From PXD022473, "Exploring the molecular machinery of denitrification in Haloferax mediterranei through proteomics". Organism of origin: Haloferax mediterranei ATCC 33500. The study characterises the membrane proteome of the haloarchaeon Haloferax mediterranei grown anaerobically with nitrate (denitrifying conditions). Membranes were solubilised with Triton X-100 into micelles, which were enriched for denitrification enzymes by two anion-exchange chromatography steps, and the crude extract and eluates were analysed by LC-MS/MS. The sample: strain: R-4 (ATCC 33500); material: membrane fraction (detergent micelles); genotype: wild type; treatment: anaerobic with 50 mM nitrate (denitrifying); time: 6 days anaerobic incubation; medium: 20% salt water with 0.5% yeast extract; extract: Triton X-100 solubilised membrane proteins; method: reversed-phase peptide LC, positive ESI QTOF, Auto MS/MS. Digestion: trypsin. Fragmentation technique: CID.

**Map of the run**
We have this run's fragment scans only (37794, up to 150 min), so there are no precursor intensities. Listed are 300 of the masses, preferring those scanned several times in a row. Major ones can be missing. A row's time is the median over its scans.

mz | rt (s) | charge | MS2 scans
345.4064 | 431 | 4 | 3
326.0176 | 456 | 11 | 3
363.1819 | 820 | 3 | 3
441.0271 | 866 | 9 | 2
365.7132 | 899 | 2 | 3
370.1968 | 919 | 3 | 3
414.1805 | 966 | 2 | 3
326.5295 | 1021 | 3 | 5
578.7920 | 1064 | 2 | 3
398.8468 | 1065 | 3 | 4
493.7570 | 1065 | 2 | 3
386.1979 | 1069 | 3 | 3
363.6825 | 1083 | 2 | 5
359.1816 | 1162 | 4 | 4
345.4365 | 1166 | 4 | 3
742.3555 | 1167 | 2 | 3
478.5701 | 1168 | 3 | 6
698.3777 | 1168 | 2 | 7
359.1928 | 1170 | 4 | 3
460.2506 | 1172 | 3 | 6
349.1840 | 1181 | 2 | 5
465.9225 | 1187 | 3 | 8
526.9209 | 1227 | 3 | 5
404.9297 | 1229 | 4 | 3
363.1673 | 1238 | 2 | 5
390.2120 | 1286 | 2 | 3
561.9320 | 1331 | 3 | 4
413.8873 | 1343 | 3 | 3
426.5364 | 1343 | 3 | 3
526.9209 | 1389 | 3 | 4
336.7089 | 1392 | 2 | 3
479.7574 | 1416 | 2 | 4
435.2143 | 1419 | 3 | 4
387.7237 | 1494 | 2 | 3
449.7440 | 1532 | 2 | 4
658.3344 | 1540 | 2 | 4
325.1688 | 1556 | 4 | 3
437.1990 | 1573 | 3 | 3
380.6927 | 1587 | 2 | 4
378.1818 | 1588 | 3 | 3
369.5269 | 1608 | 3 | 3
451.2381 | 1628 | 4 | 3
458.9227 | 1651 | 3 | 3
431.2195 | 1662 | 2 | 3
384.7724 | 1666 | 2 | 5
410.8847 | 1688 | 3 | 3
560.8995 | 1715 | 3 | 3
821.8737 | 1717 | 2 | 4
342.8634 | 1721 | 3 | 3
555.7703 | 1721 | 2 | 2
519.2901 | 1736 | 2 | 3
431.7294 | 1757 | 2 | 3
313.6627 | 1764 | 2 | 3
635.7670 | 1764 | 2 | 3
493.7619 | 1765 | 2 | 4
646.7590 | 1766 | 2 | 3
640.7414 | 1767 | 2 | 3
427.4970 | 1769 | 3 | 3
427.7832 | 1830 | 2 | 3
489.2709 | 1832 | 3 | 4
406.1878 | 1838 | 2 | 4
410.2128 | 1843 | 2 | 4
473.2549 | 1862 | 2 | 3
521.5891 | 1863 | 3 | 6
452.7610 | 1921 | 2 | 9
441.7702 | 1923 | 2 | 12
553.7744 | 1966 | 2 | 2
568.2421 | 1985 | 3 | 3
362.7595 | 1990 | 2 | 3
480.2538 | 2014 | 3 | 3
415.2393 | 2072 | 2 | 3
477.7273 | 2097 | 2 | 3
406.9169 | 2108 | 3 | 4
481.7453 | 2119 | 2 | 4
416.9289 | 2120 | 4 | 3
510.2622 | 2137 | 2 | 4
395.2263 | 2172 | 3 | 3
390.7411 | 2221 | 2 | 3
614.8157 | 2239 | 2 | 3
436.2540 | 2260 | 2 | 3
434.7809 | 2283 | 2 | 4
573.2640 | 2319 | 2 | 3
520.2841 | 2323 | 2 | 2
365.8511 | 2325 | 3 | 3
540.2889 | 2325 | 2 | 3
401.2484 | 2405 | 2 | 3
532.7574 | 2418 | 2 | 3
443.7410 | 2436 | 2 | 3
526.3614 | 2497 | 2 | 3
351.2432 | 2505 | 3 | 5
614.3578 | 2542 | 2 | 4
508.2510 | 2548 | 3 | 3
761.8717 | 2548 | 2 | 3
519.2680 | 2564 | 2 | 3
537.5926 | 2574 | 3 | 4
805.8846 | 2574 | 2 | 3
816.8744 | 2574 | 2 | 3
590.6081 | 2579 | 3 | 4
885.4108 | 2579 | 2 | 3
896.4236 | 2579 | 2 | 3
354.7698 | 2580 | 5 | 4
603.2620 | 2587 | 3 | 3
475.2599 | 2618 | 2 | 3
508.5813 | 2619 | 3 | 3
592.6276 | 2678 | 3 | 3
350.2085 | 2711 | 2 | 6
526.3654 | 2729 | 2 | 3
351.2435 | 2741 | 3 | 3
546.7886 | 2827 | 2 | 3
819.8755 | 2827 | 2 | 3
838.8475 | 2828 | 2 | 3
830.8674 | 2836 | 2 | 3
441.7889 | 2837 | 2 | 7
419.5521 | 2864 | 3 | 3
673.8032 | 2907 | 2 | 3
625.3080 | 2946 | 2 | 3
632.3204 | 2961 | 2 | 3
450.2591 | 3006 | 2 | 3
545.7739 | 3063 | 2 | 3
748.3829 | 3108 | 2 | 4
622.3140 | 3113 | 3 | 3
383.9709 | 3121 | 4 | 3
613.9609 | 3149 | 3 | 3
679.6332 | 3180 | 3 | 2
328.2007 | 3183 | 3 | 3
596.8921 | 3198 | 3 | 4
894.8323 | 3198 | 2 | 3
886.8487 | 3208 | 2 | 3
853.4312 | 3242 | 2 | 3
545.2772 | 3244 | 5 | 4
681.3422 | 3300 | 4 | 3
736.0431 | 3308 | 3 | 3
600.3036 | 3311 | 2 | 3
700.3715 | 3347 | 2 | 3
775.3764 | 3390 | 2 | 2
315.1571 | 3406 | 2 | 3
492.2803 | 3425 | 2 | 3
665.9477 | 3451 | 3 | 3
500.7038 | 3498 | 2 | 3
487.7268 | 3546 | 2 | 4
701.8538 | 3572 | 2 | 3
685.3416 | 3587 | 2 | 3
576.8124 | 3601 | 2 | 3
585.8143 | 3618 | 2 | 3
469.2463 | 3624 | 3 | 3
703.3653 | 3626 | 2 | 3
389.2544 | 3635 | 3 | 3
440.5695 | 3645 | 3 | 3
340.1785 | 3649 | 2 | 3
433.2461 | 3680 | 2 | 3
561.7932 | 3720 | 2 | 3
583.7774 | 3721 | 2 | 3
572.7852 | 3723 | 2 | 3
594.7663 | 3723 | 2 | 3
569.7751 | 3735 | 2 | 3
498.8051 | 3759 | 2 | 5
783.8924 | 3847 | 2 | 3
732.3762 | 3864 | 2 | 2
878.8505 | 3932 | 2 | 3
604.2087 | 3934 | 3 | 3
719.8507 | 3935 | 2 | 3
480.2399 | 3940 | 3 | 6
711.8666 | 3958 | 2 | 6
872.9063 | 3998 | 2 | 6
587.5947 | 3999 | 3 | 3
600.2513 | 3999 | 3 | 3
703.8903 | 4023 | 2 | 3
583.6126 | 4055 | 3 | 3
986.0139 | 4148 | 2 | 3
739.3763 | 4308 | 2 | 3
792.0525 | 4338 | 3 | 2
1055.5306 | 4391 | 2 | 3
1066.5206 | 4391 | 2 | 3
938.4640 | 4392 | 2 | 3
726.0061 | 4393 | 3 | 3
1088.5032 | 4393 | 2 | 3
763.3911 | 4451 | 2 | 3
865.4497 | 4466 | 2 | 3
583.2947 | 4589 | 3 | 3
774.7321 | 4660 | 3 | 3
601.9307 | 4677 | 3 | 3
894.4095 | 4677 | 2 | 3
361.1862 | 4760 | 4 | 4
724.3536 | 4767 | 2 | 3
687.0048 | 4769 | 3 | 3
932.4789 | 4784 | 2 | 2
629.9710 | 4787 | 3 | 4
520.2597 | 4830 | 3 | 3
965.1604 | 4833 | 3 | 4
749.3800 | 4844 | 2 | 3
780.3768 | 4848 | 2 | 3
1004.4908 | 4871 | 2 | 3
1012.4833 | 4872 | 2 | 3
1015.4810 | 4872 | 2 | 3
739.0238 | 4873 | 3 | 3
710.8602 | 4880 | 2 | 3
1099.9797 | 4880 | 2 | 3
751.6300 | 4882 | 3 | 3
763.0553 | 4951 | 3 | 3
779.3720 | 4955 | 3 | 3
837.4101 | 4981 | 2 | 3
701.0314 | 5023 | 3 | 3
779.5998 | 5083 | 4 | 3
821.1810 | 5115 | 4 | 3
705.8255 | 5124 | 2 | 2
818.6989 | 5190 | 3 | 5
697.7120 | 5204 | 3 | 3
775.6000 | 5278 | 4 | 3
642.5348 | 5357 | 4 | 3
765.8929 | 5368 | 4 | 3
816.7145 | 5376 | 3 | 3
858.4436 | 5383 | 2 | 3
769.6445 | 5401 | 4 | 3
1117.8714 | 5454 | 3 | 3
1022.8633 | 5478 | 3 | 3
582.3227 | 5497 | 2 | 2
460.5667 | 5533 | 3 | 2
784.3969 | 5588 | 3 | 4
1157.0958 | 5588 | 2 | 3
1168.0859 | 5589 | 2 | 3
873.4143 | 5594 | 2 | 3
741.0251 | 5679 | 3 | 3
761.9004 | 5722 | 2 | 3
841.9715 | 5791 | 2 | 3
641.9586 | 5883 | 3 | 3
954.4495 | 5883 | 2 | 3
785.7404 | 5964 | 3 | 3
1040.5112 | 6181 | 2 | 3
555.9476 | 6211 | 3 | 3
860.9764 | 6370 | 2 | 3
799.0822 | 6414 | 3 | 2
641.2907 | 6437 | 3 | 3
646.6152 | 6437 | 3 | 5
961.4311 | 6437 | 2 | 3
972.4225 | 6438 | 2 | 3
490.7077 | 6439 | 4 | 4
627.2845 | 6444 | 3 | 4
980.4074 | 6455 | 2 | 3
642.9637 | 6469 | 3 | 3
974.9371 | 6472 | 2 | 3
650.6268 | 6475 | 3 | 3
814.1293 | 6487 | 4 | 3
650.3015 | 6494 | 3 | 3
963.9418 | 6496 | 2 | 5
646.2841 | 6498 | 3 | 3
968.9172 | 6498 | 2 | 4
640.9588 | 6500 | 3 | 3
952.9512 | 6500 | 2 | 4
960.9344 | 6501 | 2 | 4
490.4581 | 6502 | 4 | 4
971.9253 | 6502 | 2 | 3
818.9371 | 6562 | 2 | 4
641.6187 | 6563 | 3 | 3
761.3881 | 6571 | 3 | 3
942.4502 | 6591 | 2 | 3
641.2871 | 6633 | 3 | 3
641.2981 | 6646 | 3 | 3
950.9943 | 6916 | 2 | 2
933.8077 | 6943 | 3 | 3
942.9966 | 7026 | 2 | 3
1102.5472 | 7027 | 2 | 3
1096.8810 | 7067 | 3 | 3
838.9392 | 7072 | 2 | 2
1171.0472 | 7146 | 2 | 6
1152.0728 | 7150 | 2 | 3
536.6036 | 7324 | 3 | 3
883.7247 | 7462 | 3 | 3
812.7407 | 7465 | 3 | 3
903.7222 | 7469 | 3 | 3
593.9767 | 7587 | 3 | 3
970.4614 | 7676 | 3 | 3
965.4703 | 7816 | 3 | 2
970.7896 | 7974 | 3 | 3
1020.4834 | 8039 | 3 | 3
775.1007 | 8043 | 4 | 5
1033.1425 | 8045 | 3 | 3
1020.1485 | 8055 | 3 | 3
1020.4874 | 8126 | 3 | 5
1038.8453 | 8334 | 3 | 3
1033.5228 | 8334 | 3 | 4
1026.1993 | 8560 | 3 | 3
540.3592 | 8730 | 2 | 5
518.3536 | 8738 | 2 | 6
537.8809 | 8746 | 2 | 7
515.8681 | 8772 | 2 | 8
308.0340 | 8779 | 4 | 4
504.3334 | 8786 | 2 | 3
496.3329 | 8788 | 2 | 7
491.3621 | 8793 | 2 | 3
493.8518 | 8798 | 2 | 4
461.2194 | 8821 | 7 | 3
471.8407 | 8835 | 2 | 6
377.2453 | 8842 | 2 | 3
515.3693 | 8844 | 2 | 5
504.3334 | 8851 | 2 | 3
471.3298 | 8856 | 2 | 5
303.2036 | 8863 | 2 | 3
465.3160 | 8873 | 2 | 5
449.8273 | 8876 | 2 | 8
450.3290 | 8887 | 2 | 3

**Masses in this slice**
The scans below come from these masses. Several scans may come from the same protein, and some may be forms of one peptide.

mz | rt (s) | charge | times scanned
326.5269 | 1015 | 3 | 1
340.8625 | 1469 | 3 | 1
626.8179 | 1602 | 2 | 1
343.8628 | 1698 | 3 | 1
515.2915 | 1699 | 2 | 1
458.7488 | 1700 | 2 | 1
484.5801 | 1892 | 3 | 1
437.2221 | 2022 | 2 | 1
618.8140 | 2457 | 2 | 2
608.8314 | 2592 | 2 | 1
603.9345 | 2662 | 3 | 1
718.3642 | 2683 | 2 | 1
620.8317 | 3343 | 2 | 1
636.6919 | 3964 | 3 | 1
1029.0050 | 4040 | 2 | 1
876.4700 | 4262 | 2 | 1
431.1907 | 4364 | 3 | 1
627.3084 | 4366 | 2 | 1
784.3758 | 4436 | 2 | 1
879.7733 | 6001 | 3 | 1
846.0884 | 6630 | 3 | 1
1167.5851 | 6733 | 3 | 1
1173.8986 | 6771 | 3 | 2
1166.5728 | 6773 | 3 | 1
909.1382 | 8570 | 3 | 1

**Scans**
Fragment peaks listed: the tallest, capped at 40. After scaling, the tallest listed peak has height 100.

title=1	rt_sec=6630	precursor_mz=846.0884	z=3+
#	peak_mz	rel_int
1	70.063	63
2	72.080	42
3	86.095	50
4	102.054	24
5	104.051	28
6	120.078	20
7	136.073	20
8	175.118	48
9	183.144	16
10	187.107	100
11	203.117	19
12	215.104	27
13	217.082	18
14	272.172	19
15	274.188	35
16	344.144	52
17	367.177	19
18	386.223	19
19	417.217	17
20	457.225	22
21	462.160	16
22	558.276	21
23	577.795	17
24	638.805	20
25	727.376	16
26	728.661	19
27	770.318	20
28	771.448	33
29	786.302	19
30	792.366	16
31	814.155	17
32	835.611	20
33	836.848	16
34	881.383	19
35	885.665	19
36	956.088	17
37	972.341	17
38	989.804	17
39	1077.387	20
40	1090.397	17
Interpreted peaks: 175.118 = y1 | 274.188 = y2 | 771.448 = y6 | 386.223 = y6++ | 215.104 = b2 | 344.144 = b3 | 457.225 = b4 | 558.276 = b5 | 187.107 = a2 | 217.082 = int(TD) | 70.063 = imm(P) | 72.080 = imm(V) | 86.095 = imm(L/I) | 102.054 = imm(E) | 104.051 = imm(M)
Rank 1: DVEITDVQTTMVDGNFPWTLVR
Match probability: 90%

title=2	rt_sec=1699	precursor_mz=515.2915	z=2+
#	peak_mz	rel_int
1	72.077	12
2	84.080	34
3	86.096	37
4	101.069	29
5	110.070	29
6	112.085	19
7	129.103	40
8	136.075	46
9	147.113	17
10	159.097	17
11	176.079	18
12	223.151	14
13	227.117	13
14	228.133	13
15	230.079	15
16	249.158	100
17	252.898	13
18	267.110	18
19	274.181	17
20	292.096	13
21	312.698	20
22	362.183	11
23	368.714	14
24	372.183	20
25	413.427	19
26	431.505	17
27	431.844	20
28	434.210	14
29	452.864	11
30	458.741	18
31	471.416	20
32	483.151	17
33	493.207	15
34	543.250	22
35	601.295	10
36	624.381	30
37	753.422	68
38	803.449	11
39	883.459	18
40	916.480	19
Interpreted peaks: 147.113 = y1 | 624.381 = y5 | 312.698 = y5++ | 753.422 = y6 | 916.480 = y7 | 458.741 = y7++ | 543.250 = b4 | 883.459 = b7 | 129.103 = y1-H2O | 249.158 = a2 | 228.133 = int(VQ) | 84.080 = imm(K-NH3) | 86.096 = imm(L/I) | 101.069 = imm(Q) | 110.070 = imm(H) | 136.075 = imm(Y)
Rank 1: LYEHLVQK
Match probability: 98%

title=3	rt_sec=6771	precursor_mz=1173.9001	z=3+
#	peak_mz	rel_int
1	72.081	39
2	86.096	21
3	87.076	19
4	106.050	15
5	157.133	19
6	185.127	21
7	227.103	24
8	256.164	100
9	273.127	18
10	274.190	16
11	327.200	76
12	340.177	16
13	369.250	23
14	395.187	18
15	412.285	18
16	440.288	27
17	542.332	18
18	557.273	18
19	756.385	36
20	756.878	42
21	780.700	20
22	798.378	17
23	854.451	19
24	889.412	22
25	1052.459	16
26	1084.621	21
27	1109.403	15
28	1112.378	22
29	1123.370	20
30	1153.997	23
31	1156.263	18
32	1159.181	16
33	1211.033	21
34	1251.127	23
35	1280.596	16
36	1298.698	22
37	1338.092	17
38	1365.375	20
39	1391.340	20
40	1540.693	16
Interpreted peaks: 756.385 = y13++ | 854.451 = y15++ | 1540.693 = y25++ | 185.127 = b2 | 256.164 = b3 | 327.200 = b4 | 440.288 = b5 | 157.133 = a2 | 72.081 = imm(V) | 86.096 = imm(L/I)
Rank 1: LAAAIEDYDVWWLEDPVPPENLEVQEEVTK plus a sodium ion in place of a proton (+21.982 Da), site not determined
Match probability: 40%

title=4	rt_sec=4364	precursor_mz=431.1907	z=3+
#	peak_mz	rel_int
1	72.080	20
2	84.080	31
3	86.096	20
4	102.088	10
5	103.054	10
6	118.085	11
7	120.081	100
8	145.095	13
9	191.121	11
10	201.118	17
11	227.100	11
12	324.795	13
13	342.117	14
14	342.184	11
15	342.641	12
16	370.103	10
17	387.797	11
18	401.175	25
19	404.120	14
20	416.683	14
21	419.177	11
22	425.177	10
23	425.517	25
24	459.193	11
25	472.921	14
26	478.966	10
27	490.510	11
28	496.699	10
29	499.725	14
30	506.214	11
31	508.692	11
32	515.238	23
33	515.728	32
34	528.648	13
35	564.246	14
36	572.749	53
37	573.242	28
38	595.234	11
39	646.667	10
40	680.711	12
Interpreted peaks: none made
Rank 1: no confident match

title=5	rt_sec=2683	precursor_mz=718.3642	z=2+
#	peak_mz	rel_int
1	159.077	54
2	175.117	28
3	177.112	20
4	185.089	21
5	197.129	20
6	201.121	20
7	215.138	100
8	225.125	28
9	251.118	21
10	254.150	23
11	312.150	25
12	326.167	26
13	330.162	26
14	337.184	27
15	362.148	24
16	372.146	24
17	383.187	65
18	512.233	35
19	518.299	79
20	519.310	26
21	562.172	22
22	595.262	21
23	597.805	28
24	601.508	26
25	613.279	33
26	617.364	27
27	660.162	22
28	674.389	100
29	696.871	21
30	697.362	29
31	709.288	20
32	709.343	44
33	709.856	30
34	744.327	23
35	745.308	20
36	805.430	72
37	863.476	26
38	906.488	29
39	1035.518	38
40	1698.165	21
Interpreted peaks: 175.117 = y1 | 518.299 = y4 | 617.364 = y5 | 674.389 = y6 | 805.430 = y7 | 906.488 = y8 | 1035.518 = y9 | 330.162 = b3 | 225.125 = b2-H2O | 312.150 = b3-H2O | 383.187 = b4-H2O | 512.233 = b5-H2O | 613.279 = b6-H2O | 744.327 = b7-H2O | 215.138 = a2 | 709.343 = precursor-H2O++ | 709.856 = precursor-NH3++ | 159.077 = int(SA) | 201.121 = int(LS)
Rank 1: ELSAETMGVTAK(carb)R
Match probability: 90%

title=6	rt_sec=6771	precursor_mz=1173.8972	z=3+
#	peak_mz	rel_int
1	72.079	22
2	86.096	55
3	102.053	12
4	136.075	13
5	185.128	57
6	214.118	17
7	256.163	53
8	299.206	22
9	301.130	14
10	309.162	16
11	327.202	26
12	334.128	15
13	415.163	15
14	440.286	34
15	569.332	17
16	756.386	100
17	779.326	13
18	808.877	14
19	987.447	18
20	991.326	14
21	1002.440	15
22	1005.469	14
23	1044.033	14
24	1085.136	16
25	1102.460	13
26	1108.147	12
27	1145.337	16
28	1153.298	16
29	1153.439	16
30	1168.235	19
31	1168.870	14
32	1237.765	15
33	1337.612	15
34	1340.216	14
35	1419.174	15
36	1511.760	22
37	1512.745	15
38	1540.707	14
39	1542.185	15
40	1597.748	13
Interpreted peaks: 1511.760 = y13 | 756.386 = y13++ | 1540.707 = y25++ | 185.128 = b2 | 256.163 = b3 | 327.202 = b4 | 440.286 = b5 | 569.332 = b6 | 299.206 = a4 | 1168.235 = precursor-NH3+++ | 214.118 = int(AAA) | 72.079 = imm(V) | 86.096 = imm(L/I) | 136.075 = imm(Y)
Rank 1: LAAAIEDYDVWWLEDPVPPENLEVQEEVTK with a sodium ion in place of a proton (+21.982 Da); the site is not settled
Match probability: 40%

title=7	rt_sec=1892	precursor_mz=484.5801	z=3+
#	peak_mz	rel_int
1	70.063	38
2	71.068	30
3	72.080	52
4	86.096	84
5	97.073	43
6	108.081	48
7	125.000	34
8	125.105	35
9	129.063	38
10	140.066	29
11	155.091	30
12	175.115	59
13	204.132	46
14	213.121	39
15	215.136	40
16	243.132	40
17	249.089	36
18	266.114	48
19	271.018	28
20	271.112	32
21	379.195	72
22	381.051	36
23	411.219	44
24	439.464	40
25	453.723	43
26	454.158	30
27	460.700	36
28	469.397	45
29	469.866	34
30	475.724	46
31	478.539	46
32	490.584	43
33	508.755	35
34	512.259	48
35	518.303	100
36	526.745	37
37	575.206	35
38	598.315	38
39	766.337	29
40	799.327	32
Interpreted peaks: none made
Rank 1: not identified

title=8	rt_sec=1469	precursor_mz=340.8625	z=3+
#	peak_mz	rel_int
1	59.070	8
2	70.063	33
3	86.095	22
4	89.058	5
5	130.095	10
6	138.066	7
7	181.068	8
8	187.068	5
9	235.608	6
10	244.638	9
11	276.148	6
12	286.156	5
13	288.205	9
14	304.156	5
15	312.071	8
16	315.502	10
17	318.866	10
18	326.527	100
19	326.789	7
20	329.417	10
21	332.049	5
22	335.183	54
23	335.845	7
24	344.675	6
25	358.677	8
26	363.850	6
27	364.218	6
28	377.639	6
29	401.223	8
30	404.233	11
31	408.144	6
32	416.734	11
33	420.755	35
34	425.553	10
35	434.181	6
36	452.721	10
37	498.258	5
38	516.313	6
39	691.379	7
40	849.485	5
Interpreted peaks: none made
Rank 1: unknown

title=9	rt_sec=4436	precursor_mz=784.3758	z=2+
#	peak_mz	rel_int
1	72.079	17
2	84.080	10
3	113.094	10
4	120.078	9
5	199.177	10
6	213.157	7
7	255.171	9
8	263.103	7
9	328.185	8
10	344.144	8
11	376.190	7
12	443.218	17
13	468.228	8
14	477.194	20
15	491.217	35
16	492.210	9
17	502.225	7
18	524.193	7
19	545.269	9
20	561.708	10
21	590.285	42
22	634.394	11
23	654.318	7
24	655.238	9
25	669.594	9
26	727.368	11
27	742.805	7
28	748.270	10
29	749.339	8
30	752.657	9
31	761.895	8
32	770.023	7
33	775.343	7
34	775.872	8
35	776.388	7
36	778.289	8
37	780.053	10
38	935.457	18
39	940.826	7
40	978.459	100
Interpreted peaks: none made
Rank 1: not identified

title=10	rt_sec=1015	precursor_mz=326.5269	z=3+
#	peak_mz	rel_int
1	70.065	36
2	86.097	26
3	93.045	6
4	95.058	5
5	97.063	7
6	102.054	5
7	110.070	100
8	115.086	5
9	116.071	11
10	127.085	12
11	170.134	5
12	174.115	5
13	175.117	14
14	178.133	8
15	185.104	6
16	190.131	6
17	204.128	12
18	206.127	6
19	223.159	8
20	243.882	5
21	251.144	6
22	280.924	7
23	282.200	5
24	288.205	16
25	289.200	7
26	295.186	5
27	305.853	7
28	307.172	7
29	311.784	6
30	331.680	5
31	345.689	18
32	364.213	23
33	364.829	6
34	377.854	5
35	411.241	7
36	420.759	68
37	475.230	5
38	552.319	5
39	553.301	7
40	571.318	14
Interpreted peaks: 175.117 = y1 | 288.205 = y2 | 571.318 = y5 | 364.213 = y6++ | 420.759 = y7++ | 204.128 = b3++ | 345.689 = b6++ | 553.301 = y5-H2O | 223.159 = a2 | 70.065 = imm(P) | 86.097 = imm(L/I) | 102.054 = imm(E) | 110.070 = imm(H)
Rank 1: HLRPGEIR
Match probability: 99%

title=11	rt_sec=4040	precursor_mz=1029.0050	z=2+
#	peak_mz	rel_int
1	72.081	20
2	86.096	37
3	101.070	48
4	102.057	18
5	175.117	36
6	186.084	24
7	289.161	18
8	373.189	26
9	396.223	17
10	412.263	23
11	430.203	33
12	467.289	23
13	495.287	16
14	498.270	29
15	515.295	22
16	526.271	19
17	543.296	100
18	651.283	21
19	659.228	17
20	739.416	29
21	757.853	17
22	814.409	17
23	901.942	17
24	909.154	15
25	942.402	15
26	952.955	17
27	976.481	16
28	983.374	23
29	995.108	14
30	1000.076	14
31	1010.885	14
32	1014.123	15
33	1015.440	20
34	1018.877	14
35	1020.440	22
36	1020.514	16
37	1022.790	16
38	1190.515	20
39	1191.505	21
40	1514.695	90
Interpreted peaks: 175.117 = y1 | 289.161 = y2 | 1190.515 = y10 | 1514.695 = y13 | 757.853 = y13++ | 814.409 = y14++ | 373.189 = b3 | 430.203 = b4 | 543.296 = b5 | 739.416 = b7 | 651.283 = y11-NH3++ | 526.271 = b5-NH3 | 515.295 = a5 | 396.223 = int(QGLP) | 72.081 = imm(V) | 86.096 = imm(L/I) | 101.070 = imm(Q)
Rank 1: LMQGLPVQADLNEETENR
Match probability: 90%

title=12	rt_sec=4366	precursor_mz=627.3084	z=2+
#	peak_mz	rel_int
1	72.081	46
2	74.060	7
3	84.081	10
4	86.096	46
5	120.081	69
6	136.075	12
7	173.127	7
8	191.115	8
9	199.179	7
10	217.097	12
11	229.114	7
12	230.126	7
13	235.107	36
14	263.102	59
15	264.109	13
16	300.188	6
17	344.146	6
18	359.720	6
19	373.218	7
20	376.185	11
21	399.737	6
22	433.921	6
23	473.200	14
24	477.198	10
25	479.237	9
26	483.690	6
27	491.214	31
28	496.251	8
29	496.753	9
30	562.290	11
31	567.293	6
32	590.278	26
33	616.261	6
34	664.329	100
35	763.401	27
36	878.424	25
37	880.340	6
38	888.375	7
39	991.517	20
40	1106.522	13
Interpreted peaks: 664.329 = y6 | 763.401 = y7 | 878.424 = y8 | 991.517 = y9 | 496.251 = y9++ | 1106.522 = y10 | 263.102 = b2 | 376.185 = b3 | 491.214 = b4 | 590.278 = b5 | 473.200 = b4-H2O | 235.107 = a2 | 562.290 = a5 | 344.146 = int(DLD) | 72.081 = imm(V) | 84.081 = imm(K-NH3) | 86.096 = imm(L/I) | 120.081 = imm(F) | 496.753 = y9++ iso1
Rank 1: FDLDVPSGFEK
Match probability: 99%

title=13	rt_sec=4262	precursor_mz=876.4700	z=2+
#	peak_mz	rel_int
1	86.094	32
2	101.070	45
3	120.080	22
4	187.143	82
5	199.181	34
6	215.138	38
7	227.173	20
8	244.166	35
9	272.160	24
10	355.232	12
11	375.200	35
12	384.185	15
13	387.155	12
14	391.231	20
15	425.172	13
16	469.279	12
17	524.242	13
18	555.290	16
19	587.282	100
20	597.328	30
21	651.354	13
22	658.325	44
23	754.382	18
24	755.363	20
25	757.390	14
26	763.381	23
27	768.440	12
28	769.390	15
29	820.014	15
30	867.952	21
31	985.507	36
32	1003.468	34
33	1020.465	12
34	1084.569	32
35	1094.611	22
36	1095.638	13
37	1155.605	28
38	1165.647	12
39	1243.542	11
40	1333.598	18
Interpreted peaks: 244.166 = y2 | 375.200 = y3 | 587.282 = y5 | 658.325 = y6 | 757.390 = y7 | 985.507 = y9 | 1084.569 = y10 | 1155.605 = y11 | 763.381 = y14++ | 227.173 = b2 | 355.232 = b3 | 469.279 = b4 | 597.328 = b5 | 1094.611 = b10 | 1165.647 = b11 | 754.382 = y14-H2O++ | 651.354 = b6-NH3 | 199.181 = a2 | 867.952 = precursor-NH3++ | 86.094 = imm(L/I) | 101.070 = imm(Q)
Rank 1: LIQNQAVDIVAPDMPK
Match probability: 99%

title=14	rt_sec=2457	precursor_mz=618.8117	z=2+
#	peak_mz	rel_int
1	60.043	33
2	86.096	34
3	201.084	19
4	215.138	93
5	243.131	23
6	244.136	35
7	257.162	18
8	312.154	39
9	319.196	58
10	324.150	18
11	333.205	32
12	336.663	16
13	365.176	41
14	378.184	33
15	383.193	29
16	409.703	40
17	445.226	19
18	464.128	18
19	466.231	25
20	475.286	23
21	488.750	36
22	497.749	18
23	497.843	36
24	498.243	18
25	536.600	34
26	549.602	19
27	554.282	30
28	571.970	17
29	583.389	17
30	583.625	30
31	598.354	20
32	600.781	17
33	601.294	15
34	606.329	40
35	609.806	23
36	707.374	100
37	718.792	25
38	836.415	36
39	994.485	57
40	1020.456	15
Against scan 5, this peptide measures about 199.11 Da lighter. Moved by the same mass: scan 5's y4 to 319.196 (y3 here), y6 to 475.286 (y5 here), y7 to 606.329 (y6 here), y8 to 707.374 (y7 here), y9 to 836.415 (y8 here).
Interpreted peaks: 319.196 = y3 | 475.286 = y5 | 606.329 = y6 | 707.374 = y7 | 836.415 = y8 | 994.485 = y10 | 497.749 = y10++ | 554.282 = y11++ | 243.131 = b2 | 409.703 = y8-H2O++ | 445.226 = y9-H2O++ | 312.154 = b3-H2O | 383.193 = b4-H2O | 215.138 = a2 | 609.806 = precursor-H2O++ | 60.043 = imm(S) | 86.096 = imm(L/I)
Rank 1: ELSAETMGVTAK
Match probability: 99%

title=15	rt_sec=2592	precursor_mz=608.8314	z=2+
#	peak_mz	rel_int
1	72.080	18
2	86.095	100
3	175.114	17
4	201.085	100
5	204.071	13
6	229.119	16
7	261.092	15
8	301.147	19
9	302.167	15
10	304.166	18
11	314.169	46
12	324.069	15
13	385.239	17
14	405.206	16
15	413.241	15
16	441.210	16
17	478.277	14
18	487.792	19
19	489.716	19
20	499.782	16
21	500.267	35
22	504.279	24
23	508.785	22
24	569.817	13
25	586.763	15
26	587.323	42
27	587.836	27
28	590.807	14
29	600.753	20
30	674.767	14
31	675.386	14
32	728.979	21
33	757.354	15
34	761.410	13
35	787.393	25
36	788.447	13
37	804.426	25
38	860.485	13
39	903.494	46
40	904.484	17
Interpreted peaks: 304.166 = y2 | 405.206 = y3 | 504.279 = y4 | 675.386 = y5 | 804.426 = y6 | 903.494 = y7 | 508.785 = y8++ | 201.085 = b2 | 314.169 = b3 | 413.241 = b4 | 787.393 = y6-NH3 | 499.782 = y8-H2O++ | 500.267 = y8-NH3++ | 229.119 = int(VE) | 72.080 = imm(V) | 86.095 = imm(L/I)
Rank 1: AEIVEK(carb)VTER
Match probability: 90%

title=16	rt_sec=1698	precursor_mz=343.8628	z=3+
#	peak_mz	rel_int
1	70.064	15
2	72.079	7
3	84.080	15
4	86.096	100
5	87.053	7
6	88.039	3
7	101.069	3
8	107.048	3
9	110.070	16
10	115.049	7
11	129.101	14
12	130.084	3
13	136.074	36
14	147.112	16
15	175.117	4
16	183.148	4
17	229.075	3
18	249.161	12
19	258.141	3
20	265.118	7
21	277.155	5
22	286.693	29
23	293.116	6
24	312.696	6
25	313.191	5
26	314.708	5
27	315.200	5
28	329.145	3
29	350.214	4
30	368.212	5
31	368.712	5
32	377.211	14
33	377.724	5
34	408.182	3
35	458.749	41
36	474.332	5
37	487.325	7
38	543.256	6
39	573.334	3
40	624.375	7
The same neutral mass as scan 2, at another charge and at about the same time. The peaks in common include that scan's b4, y1, y5, y5++ and y7++.
Interpreted peaks: 147.112 = y1 | 487.325 = y4 | 624.375 = y5 | 312.696 = y5++ | 377.211 = y6++ | 458.749 = y7++ | 277.155 = b2 | 543.256 = b4 | 129.101 = y1-H2O | 130.084 = y1-NH3 | 258.141 = y2-NH3 | 368.212 = y6-H2O++ | 249.161 = a2 | 72.079 = imm(V) | 84.080 = imm(K-NH3) | 86.096 = imm(L/I) | 110.070 = imm(H) | 136.074 = imm(Y)
Rank 1: LYEHLVQK
Match probability: 99%

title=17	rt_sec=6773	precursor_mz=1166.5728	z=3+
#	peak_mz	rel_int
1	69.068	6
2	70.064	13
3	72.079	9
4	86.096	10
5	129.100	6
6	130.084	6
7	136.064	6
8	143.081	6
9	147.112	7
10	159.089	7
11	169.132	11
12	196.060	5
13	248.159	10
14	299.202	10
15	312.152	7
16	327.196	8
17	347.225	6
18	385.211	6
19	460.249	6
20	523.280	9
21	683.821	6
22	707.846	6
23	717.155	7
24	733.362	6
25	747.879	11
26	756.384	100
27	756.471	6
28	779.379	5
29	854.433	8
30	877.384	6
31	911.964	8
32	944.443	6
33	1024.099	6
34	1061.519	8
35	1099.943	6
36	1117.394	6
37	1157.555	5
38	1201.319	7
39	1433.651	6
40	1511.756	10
Interpreted peaks: 147.112 = y1 | 248.159 = y2 | 347.225 = y3 | 733.362 = y6 | 707.846 = y12++ | 1511.756 = y13 | 756.384 = y13++ | 854.433 = y15++ | 911.964 = y16++ | 327.196 = b4 | 1061.519 = b10 | 1433.651 = b12 | 129.100 = y1-H2O | 130.084 = y1-NH3 | 747.879 = y13-NH3++ | 944.443 = b9-H2O | 143.081 = int(AA) | 312.152 = int(DPV) | 70.064 = imm(P) | 72.079 = imm(V) | 86.096 = imm(L/I) | 159.089 = imm(W)
Rank 1: LAAAIEDYDVWWLEDPVPPENLEVQEEVTK
Match probability: 90%

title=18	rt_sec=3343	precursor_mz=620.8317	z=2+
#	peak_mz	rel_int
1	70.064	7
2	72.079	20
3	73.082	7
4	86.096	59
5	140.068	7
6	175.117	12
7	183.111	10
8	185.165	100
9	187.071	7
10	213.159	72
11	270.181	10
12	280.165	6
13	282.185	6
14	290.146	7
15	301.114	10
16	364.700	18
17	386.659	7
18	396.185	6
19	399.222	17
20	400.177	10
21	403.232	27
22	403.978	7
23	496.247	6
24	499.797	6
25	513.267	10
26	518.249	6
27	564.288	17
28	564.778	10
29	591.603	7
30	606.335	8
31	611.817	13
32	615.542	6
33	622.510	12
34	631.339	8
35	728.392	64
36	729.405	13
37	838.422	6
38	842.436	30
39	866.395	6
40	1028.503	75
Interpreted peaks: 175.117 = y1 | 290.146 = y2 | 403.232 = y3 | 518.249 = y4 | 631.339 = y5 | 728.392 = y6 | 364.700 = y6++ | 842.436 = y7 | 1028.503 = y9 | 564.288 = y10++ | 213.159 = b2 | 270.181 = b3 | 399.222 = b4 | 513.267 = b5 | 838.422 = b8 | 496.247 = b5-NH3 | 185.165 = a2 | 611.817 = precursor-H2O++ | 187.071 = int(GE) | 301.114 = int(GEN) | 70.064 = imm(P) | 72.079 = imm(V) | 86.096 = imm(L/I)
Rank 1: IVGENPLDIDR
Match probability: 99%

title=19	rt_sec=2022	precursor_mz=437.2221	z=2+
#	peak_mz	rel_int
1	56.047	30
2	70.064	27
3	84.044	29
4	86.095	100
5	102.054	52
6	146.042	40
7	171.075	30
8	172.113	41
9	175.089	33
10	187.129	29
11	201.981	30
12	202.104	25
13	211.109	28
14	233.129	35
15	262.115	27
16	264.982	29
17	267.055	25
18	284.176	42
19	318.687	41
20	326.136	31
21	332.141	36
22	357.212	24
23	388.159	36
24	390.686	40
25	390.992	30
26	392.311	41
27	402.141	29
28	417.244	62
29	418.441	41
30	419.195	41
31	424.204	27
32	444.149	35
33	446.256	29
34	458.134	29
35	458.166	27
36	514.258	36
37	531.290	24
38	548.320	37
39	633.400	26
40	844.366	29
Interpreted peaks: none made
Rank 1: no reliable match

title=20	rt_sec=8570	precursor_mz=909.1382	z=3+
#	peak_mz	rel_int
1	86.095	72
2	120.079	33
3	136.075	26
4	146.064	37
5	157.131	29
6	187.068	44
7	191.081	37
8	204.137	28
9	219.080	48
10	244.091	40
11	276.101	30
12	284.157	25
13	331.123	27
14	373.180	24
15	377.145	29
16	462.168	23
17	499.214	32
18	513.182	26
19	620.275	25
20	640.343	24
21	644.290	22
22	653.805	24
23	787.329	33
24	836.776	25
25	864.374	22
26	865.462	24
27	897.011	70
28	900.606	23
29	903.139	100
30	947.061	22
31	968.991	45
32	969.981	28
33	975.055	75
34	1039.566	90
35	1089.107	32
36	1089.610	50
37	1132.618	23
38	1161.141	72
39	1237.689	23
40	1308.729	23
Interpreted peaks: 204.137 = y2 | 640.343 = y6 | 897.011 = y18++ | 975.055 = y20++ | 1039.566 = y21++ | 1089.107 = y22++ | 1132.618 = y23++ | 1161.141 = y24++ | 865.462 = y27+++ | 219.080 = b2 | 276.101 = b3 | 462.168 = b5 | 191.081 = a2 | 903.139 = precursor-H2O+++ | 244.091 = int(GEG) | 331.123 = int(SGEG) | 86.095 = imm(L/I) | 1089.610 = y22++ iso1
Rank 1: MSGEGSVEGVTVTAIAGIEIALHDLAGK
Match probability: 90%

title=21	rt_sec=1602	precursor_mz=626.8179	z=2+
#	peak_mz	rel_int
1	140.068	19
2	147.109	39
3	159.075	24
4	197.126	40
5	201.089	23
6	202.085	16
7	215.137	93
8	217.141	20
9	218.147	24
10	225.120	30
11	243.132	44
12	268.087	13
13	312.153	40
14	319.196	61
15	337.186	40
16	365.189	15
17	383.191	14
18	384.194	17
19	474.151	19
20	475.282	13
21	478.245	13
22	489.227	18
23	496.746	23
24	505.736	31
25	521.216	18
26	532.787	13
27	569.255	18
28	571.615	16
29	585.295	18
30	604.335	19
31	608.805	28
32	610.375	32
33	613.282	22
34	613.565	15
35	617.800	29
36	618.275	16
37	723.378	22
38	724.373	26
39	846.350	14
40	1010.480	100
Against scan 14, the neutral mass is about 16.01 Da heavier. Recurring here: scan 14's b2, y3 and y5. Shifted by that mass: that scan's y7 to 723.378, y10 to 1010.480.
Interpreted peaks: 147.109 = y1 | 218.147 = y2 | 319.196 = y3 | 475.282 = y5 | 723.378 = y7 | 1010.480 = y10 | 505.736 = y10++ | 243.132 = b2 | 496.746 = y10-H2O++ | 225.120 = b2-H2O | 312.153 = b3-H2O | 383.191 = b4-H2O | 613.282 = b6-H2O | 215.137 = a2 | 617.800 = precursor-H2O++ | 159.075 = int(SA)
Rank 1: ELSAETM(ox)GVTAK
Match probability: 90%

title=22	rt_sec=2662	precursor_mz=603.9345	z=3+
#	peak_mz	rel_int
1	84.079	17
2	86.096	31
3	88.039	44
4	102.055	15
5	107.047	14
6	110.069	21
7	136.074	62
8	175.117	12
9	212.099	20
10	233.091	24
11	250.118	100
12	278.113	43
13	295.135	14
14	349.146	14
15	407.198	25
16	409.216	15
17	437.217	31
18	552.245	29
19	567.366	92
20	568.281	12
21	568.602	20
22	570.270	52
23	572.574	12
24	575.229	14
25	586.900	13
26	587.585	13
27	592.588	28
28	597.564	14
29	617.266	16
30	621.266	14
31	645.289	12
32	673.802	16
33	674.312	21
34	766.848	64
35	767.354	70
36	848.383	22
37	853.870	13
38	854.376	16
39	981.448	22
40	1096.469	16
Interpreted peaks: 175.117 = y1 | 570.270 = y4 | 981.448 = y8 | 1096.469 = y9 | 617.266 = y10++ | 673.802 = y11++ | 766.848 = y13++ | 848.383 = y14++ | 278.113 = b2 | 349.146 = b3 | 250.118 = a2 | 437.217 = int(ADLH) | 86.096 = imm(L/I) | 88.039 = imm(D) | 102.055 = imm(E) | 110.069 = imm(H) | 136.074 = imm(Y) | 767.354 = y13++ iso1
Rank 1: NYADLHDPNAEYTMR
Match probability: 99%

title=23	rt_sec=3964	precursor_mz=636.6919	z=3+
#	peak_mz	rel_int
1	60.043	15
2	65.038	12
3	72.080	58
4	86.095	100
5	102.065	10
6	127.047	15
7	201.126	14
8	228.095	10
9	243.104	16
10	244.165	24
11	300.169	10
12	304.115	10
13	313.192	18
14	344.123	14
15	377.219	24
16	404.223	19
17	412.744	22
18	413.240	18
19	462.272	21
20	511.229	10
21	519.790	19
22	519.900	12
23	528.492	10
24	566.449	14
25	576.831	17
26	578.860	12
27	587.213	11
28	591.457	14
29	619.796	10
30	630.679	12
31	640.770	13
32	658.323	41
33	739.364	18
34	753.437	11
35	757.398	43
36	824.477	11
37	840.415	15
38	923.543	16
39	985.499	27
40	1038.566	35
Against scan 13, this peptide measures about 156.13 Da heavier. Shared peaks include scan 13's y2, y6, y7 and y9.
Interpreted peaks: 244.165 = y2 | 658.323 = y6 | 757.398 = y7 | 985.499 = y9 | 313.192 = b5++ | 753.437 = b6 | 377.219 = b6++ | 824.477 = b7 | 412.744 = b7++ | 923.543 = b8 | 462.272 = b8++ | 1038.566 = b9 | 519.790 = b9++ | 404.223 = b7-NH3++ | 630.679 = precursor-H2O+++ | 72.080 = imm(V) | 86.095 = imm(L/I)
Rank 1: RLIQNQAVDIVAPDMPK
Match probability: 90%

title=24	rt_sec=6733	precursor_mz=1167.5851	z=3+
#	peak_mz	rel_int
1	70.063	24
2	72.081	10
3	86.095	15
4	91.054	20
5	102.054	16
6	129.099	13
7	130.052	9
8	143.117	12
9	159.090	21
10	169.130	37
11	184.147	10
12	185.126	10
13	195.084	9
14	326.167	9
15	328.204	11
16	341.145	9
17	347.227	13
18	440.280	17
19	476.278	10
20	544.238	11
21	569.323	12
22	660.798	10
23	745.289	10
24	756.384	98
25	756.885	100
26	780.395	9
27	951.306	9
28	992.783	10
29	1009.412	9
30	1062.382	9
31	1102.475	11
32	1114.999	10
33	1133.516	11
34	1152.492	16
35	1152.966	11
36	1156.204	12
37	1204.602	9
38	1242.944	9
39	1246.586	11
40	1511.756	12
Interpreted peaks: 347.227 = y3 | 476.278 = y4 | 1511.756 = y13 | 756.384 = y13++ | 185.126 = b2 | 440.280 = b5 | 569.323 = b6 | 341.145 = int(PEN) | 544.238 = int(WLED) | 70.063 = imm(P) | 72.081 = imm(V) | 86.095 = imm(L/I) | 102.054 = imm(E) | 159.090 = imm(W) | 756.885 = y13++ iso1
Rank 1: LAAAIEDYDVWWLEDPVPPENLEVQEEVTK with an M+3 precursor
Match probability: 60%

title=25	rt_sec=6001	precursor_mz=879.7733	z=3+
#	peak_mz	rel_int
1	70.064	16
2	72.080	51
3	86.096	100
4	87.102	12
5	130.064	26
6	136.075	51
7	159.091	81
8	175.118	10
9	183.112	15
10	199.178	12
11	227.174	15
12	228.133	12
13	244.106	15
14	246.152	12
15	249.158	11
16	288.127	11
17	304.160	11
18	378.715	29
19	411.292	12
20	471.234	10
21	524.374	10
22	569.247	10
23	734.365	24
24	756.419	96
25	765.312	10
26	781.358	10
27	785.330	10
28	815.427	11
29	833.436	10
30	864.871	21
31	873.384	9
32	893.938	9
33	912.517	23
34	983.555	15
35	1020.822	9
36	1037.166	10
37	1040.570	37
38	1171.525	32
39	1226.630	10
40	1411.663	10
Interpreted peaks: 175.118 = y1 | 304.160 = y2 | 756.419 = y6 | 378.715 = y6++ | 912.517 = y8 | 983.555 = y9 | 1040.570 = y10 | 1226.630 = y11 | 734.365 = b7 | 833.436 = b8 | 1411.663 = b14 | 893.938 = y17-H2O++ | 815.427 = b8-H2O | 249.158 = a2 | 199.178 = int(LI-CO) | 227.174 = int(LI) | 228.133 = int(AGV) | 244.106 = int(WG) | 70.064 = imm(P) | 72.080 = imm(V) | 86.096 = imm(L/I) | 136.075 = imm(Y) | 159.091 = imm(W)
Rank 1: IYTDAGIVGTGEAYWGAGVPELIER
Match probability: 90%

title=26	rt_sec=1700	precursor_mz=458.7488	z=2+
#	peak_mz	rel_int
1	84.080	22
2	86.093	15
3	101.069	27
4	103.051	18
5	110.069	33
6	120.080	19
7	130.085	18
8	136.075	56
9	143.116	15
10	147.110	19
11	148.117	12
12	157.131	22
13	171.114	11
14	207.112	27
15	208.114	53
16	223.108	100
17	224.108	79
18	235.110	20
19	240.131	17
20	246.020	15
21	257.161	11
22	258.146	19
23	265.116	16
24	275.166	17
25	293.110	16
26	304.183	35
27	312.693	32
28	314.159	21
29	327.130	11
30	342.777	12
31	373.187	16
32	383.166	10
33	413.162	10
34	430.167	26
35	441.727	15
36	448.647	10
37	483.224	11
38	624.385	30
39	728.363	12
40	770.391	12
Against scan 16, this peptide measures about 113.08 Da lighter. Shared peaks include scan 16's y1, y5 and y5++. Shifted by that mass: that scan's b4 to 430.167 (b3 here).
Interpreted peaks: 147.110 = y1 | 275.166 = y2 | 624.385 = y5 | 312.693 = y5++ | 293.110 = b2 | 430.167 = b3 | 770.391 = b6 | 130.085 = y1-NH3 | 258.146 = y2-NH3 | 304.183 = y5-NH3++ | 265.116 = a2 | 84.080 = imm(K-NH3) | 86.093 = imm(L/I) | 101.069 = imm(Q) | 110.069 = imm(H) | 136.075 = imm(Y)
Rank 1: YEHLVQK
Match probability: 80%

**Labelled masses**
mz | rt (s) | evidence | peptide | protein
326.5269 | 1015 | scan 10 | HLRPGEIR | gnaD
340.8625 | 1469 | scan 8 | unknown | -
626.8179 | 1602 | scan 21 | ELSAETM(ox)GVTAK | gnaD
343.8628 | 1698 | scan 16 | LYEHLVQK | gnaD
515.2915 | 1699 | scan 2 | LYEHLVQK | gnaD
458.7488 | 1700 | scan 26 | YEHLVQK (uncertain) | gnaD, if the peptide is right
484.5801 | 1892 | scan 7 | unknown | -
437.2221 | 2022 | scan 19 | unknown | -
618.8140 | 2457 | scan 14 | ELSAETMGVTAK | gnaD
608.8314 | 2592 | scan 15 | AEIVEK(carb)VTER | gnaD
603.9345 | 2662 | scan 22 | NYADLHDPNAEYTMR | gnaD
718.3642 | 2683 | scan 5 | ELSAETMGVTAK(carb)R | gnaD
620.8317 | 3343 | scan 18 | IVGENPLDIDR | gnaD
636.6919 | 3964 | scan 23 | RLIQNQAVDIVAPDMPK | gnaD
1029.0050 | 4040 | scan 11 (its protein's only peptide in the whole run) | LMQGLPVQADLNEETENR | Uncharacterized protein (M0ISA9) (rests on one peptide)
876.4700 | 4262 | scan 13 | LIQNQAVDIVAPDMPK | gnaD
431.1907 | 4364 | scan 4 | unknown | -
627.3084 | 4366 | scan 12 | FDLDVPSGFEK | gnaD
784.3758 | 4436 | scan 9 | unknown | -
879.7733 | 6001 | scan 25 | IYTDAGIVGTGEAYWGAGVPELIER | gnaD
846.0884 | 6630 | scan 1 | DVEITDVQTTMVDGNFPWTLVR | gnaD
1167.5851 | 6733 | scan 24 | LAAAIEDYDVWWLEDPVPPENLEVQEEVTK with an M+3 precursor (uncertain) | gnaD, if the peptide is right
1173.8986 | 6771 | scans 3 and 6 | LAAAIEDYDVWWLEDPVPPENLEVQEEVTK with a sodium ion in place of a proton (+21.982 Da) (unlocalised) (only a guess) | gnaD, if the peptide is right
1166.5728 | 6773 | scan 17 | LAAAIEDYDVWWLEDPVPPENLEVQEEVTK | gnaD
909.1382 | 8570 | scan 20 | MSGEGSVEGVTVTAIAGIEIALHDLAGK | gnaD

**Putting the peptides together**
- Scans 1, 2, 5, 10, 12, 13, 14, 15, 16, 17, 18, 20, 21, 22, 23 and 25: 14 peptides of Gluconate dehydratase (gnaD, I3R4V0). These scans cover residues 4-31, 36-82, 87-133, 186-196, 202-209, 212-221, 244-273 and 293-309 of its 412 residues. Scans 3, 6, 24 and 26 may belong here too.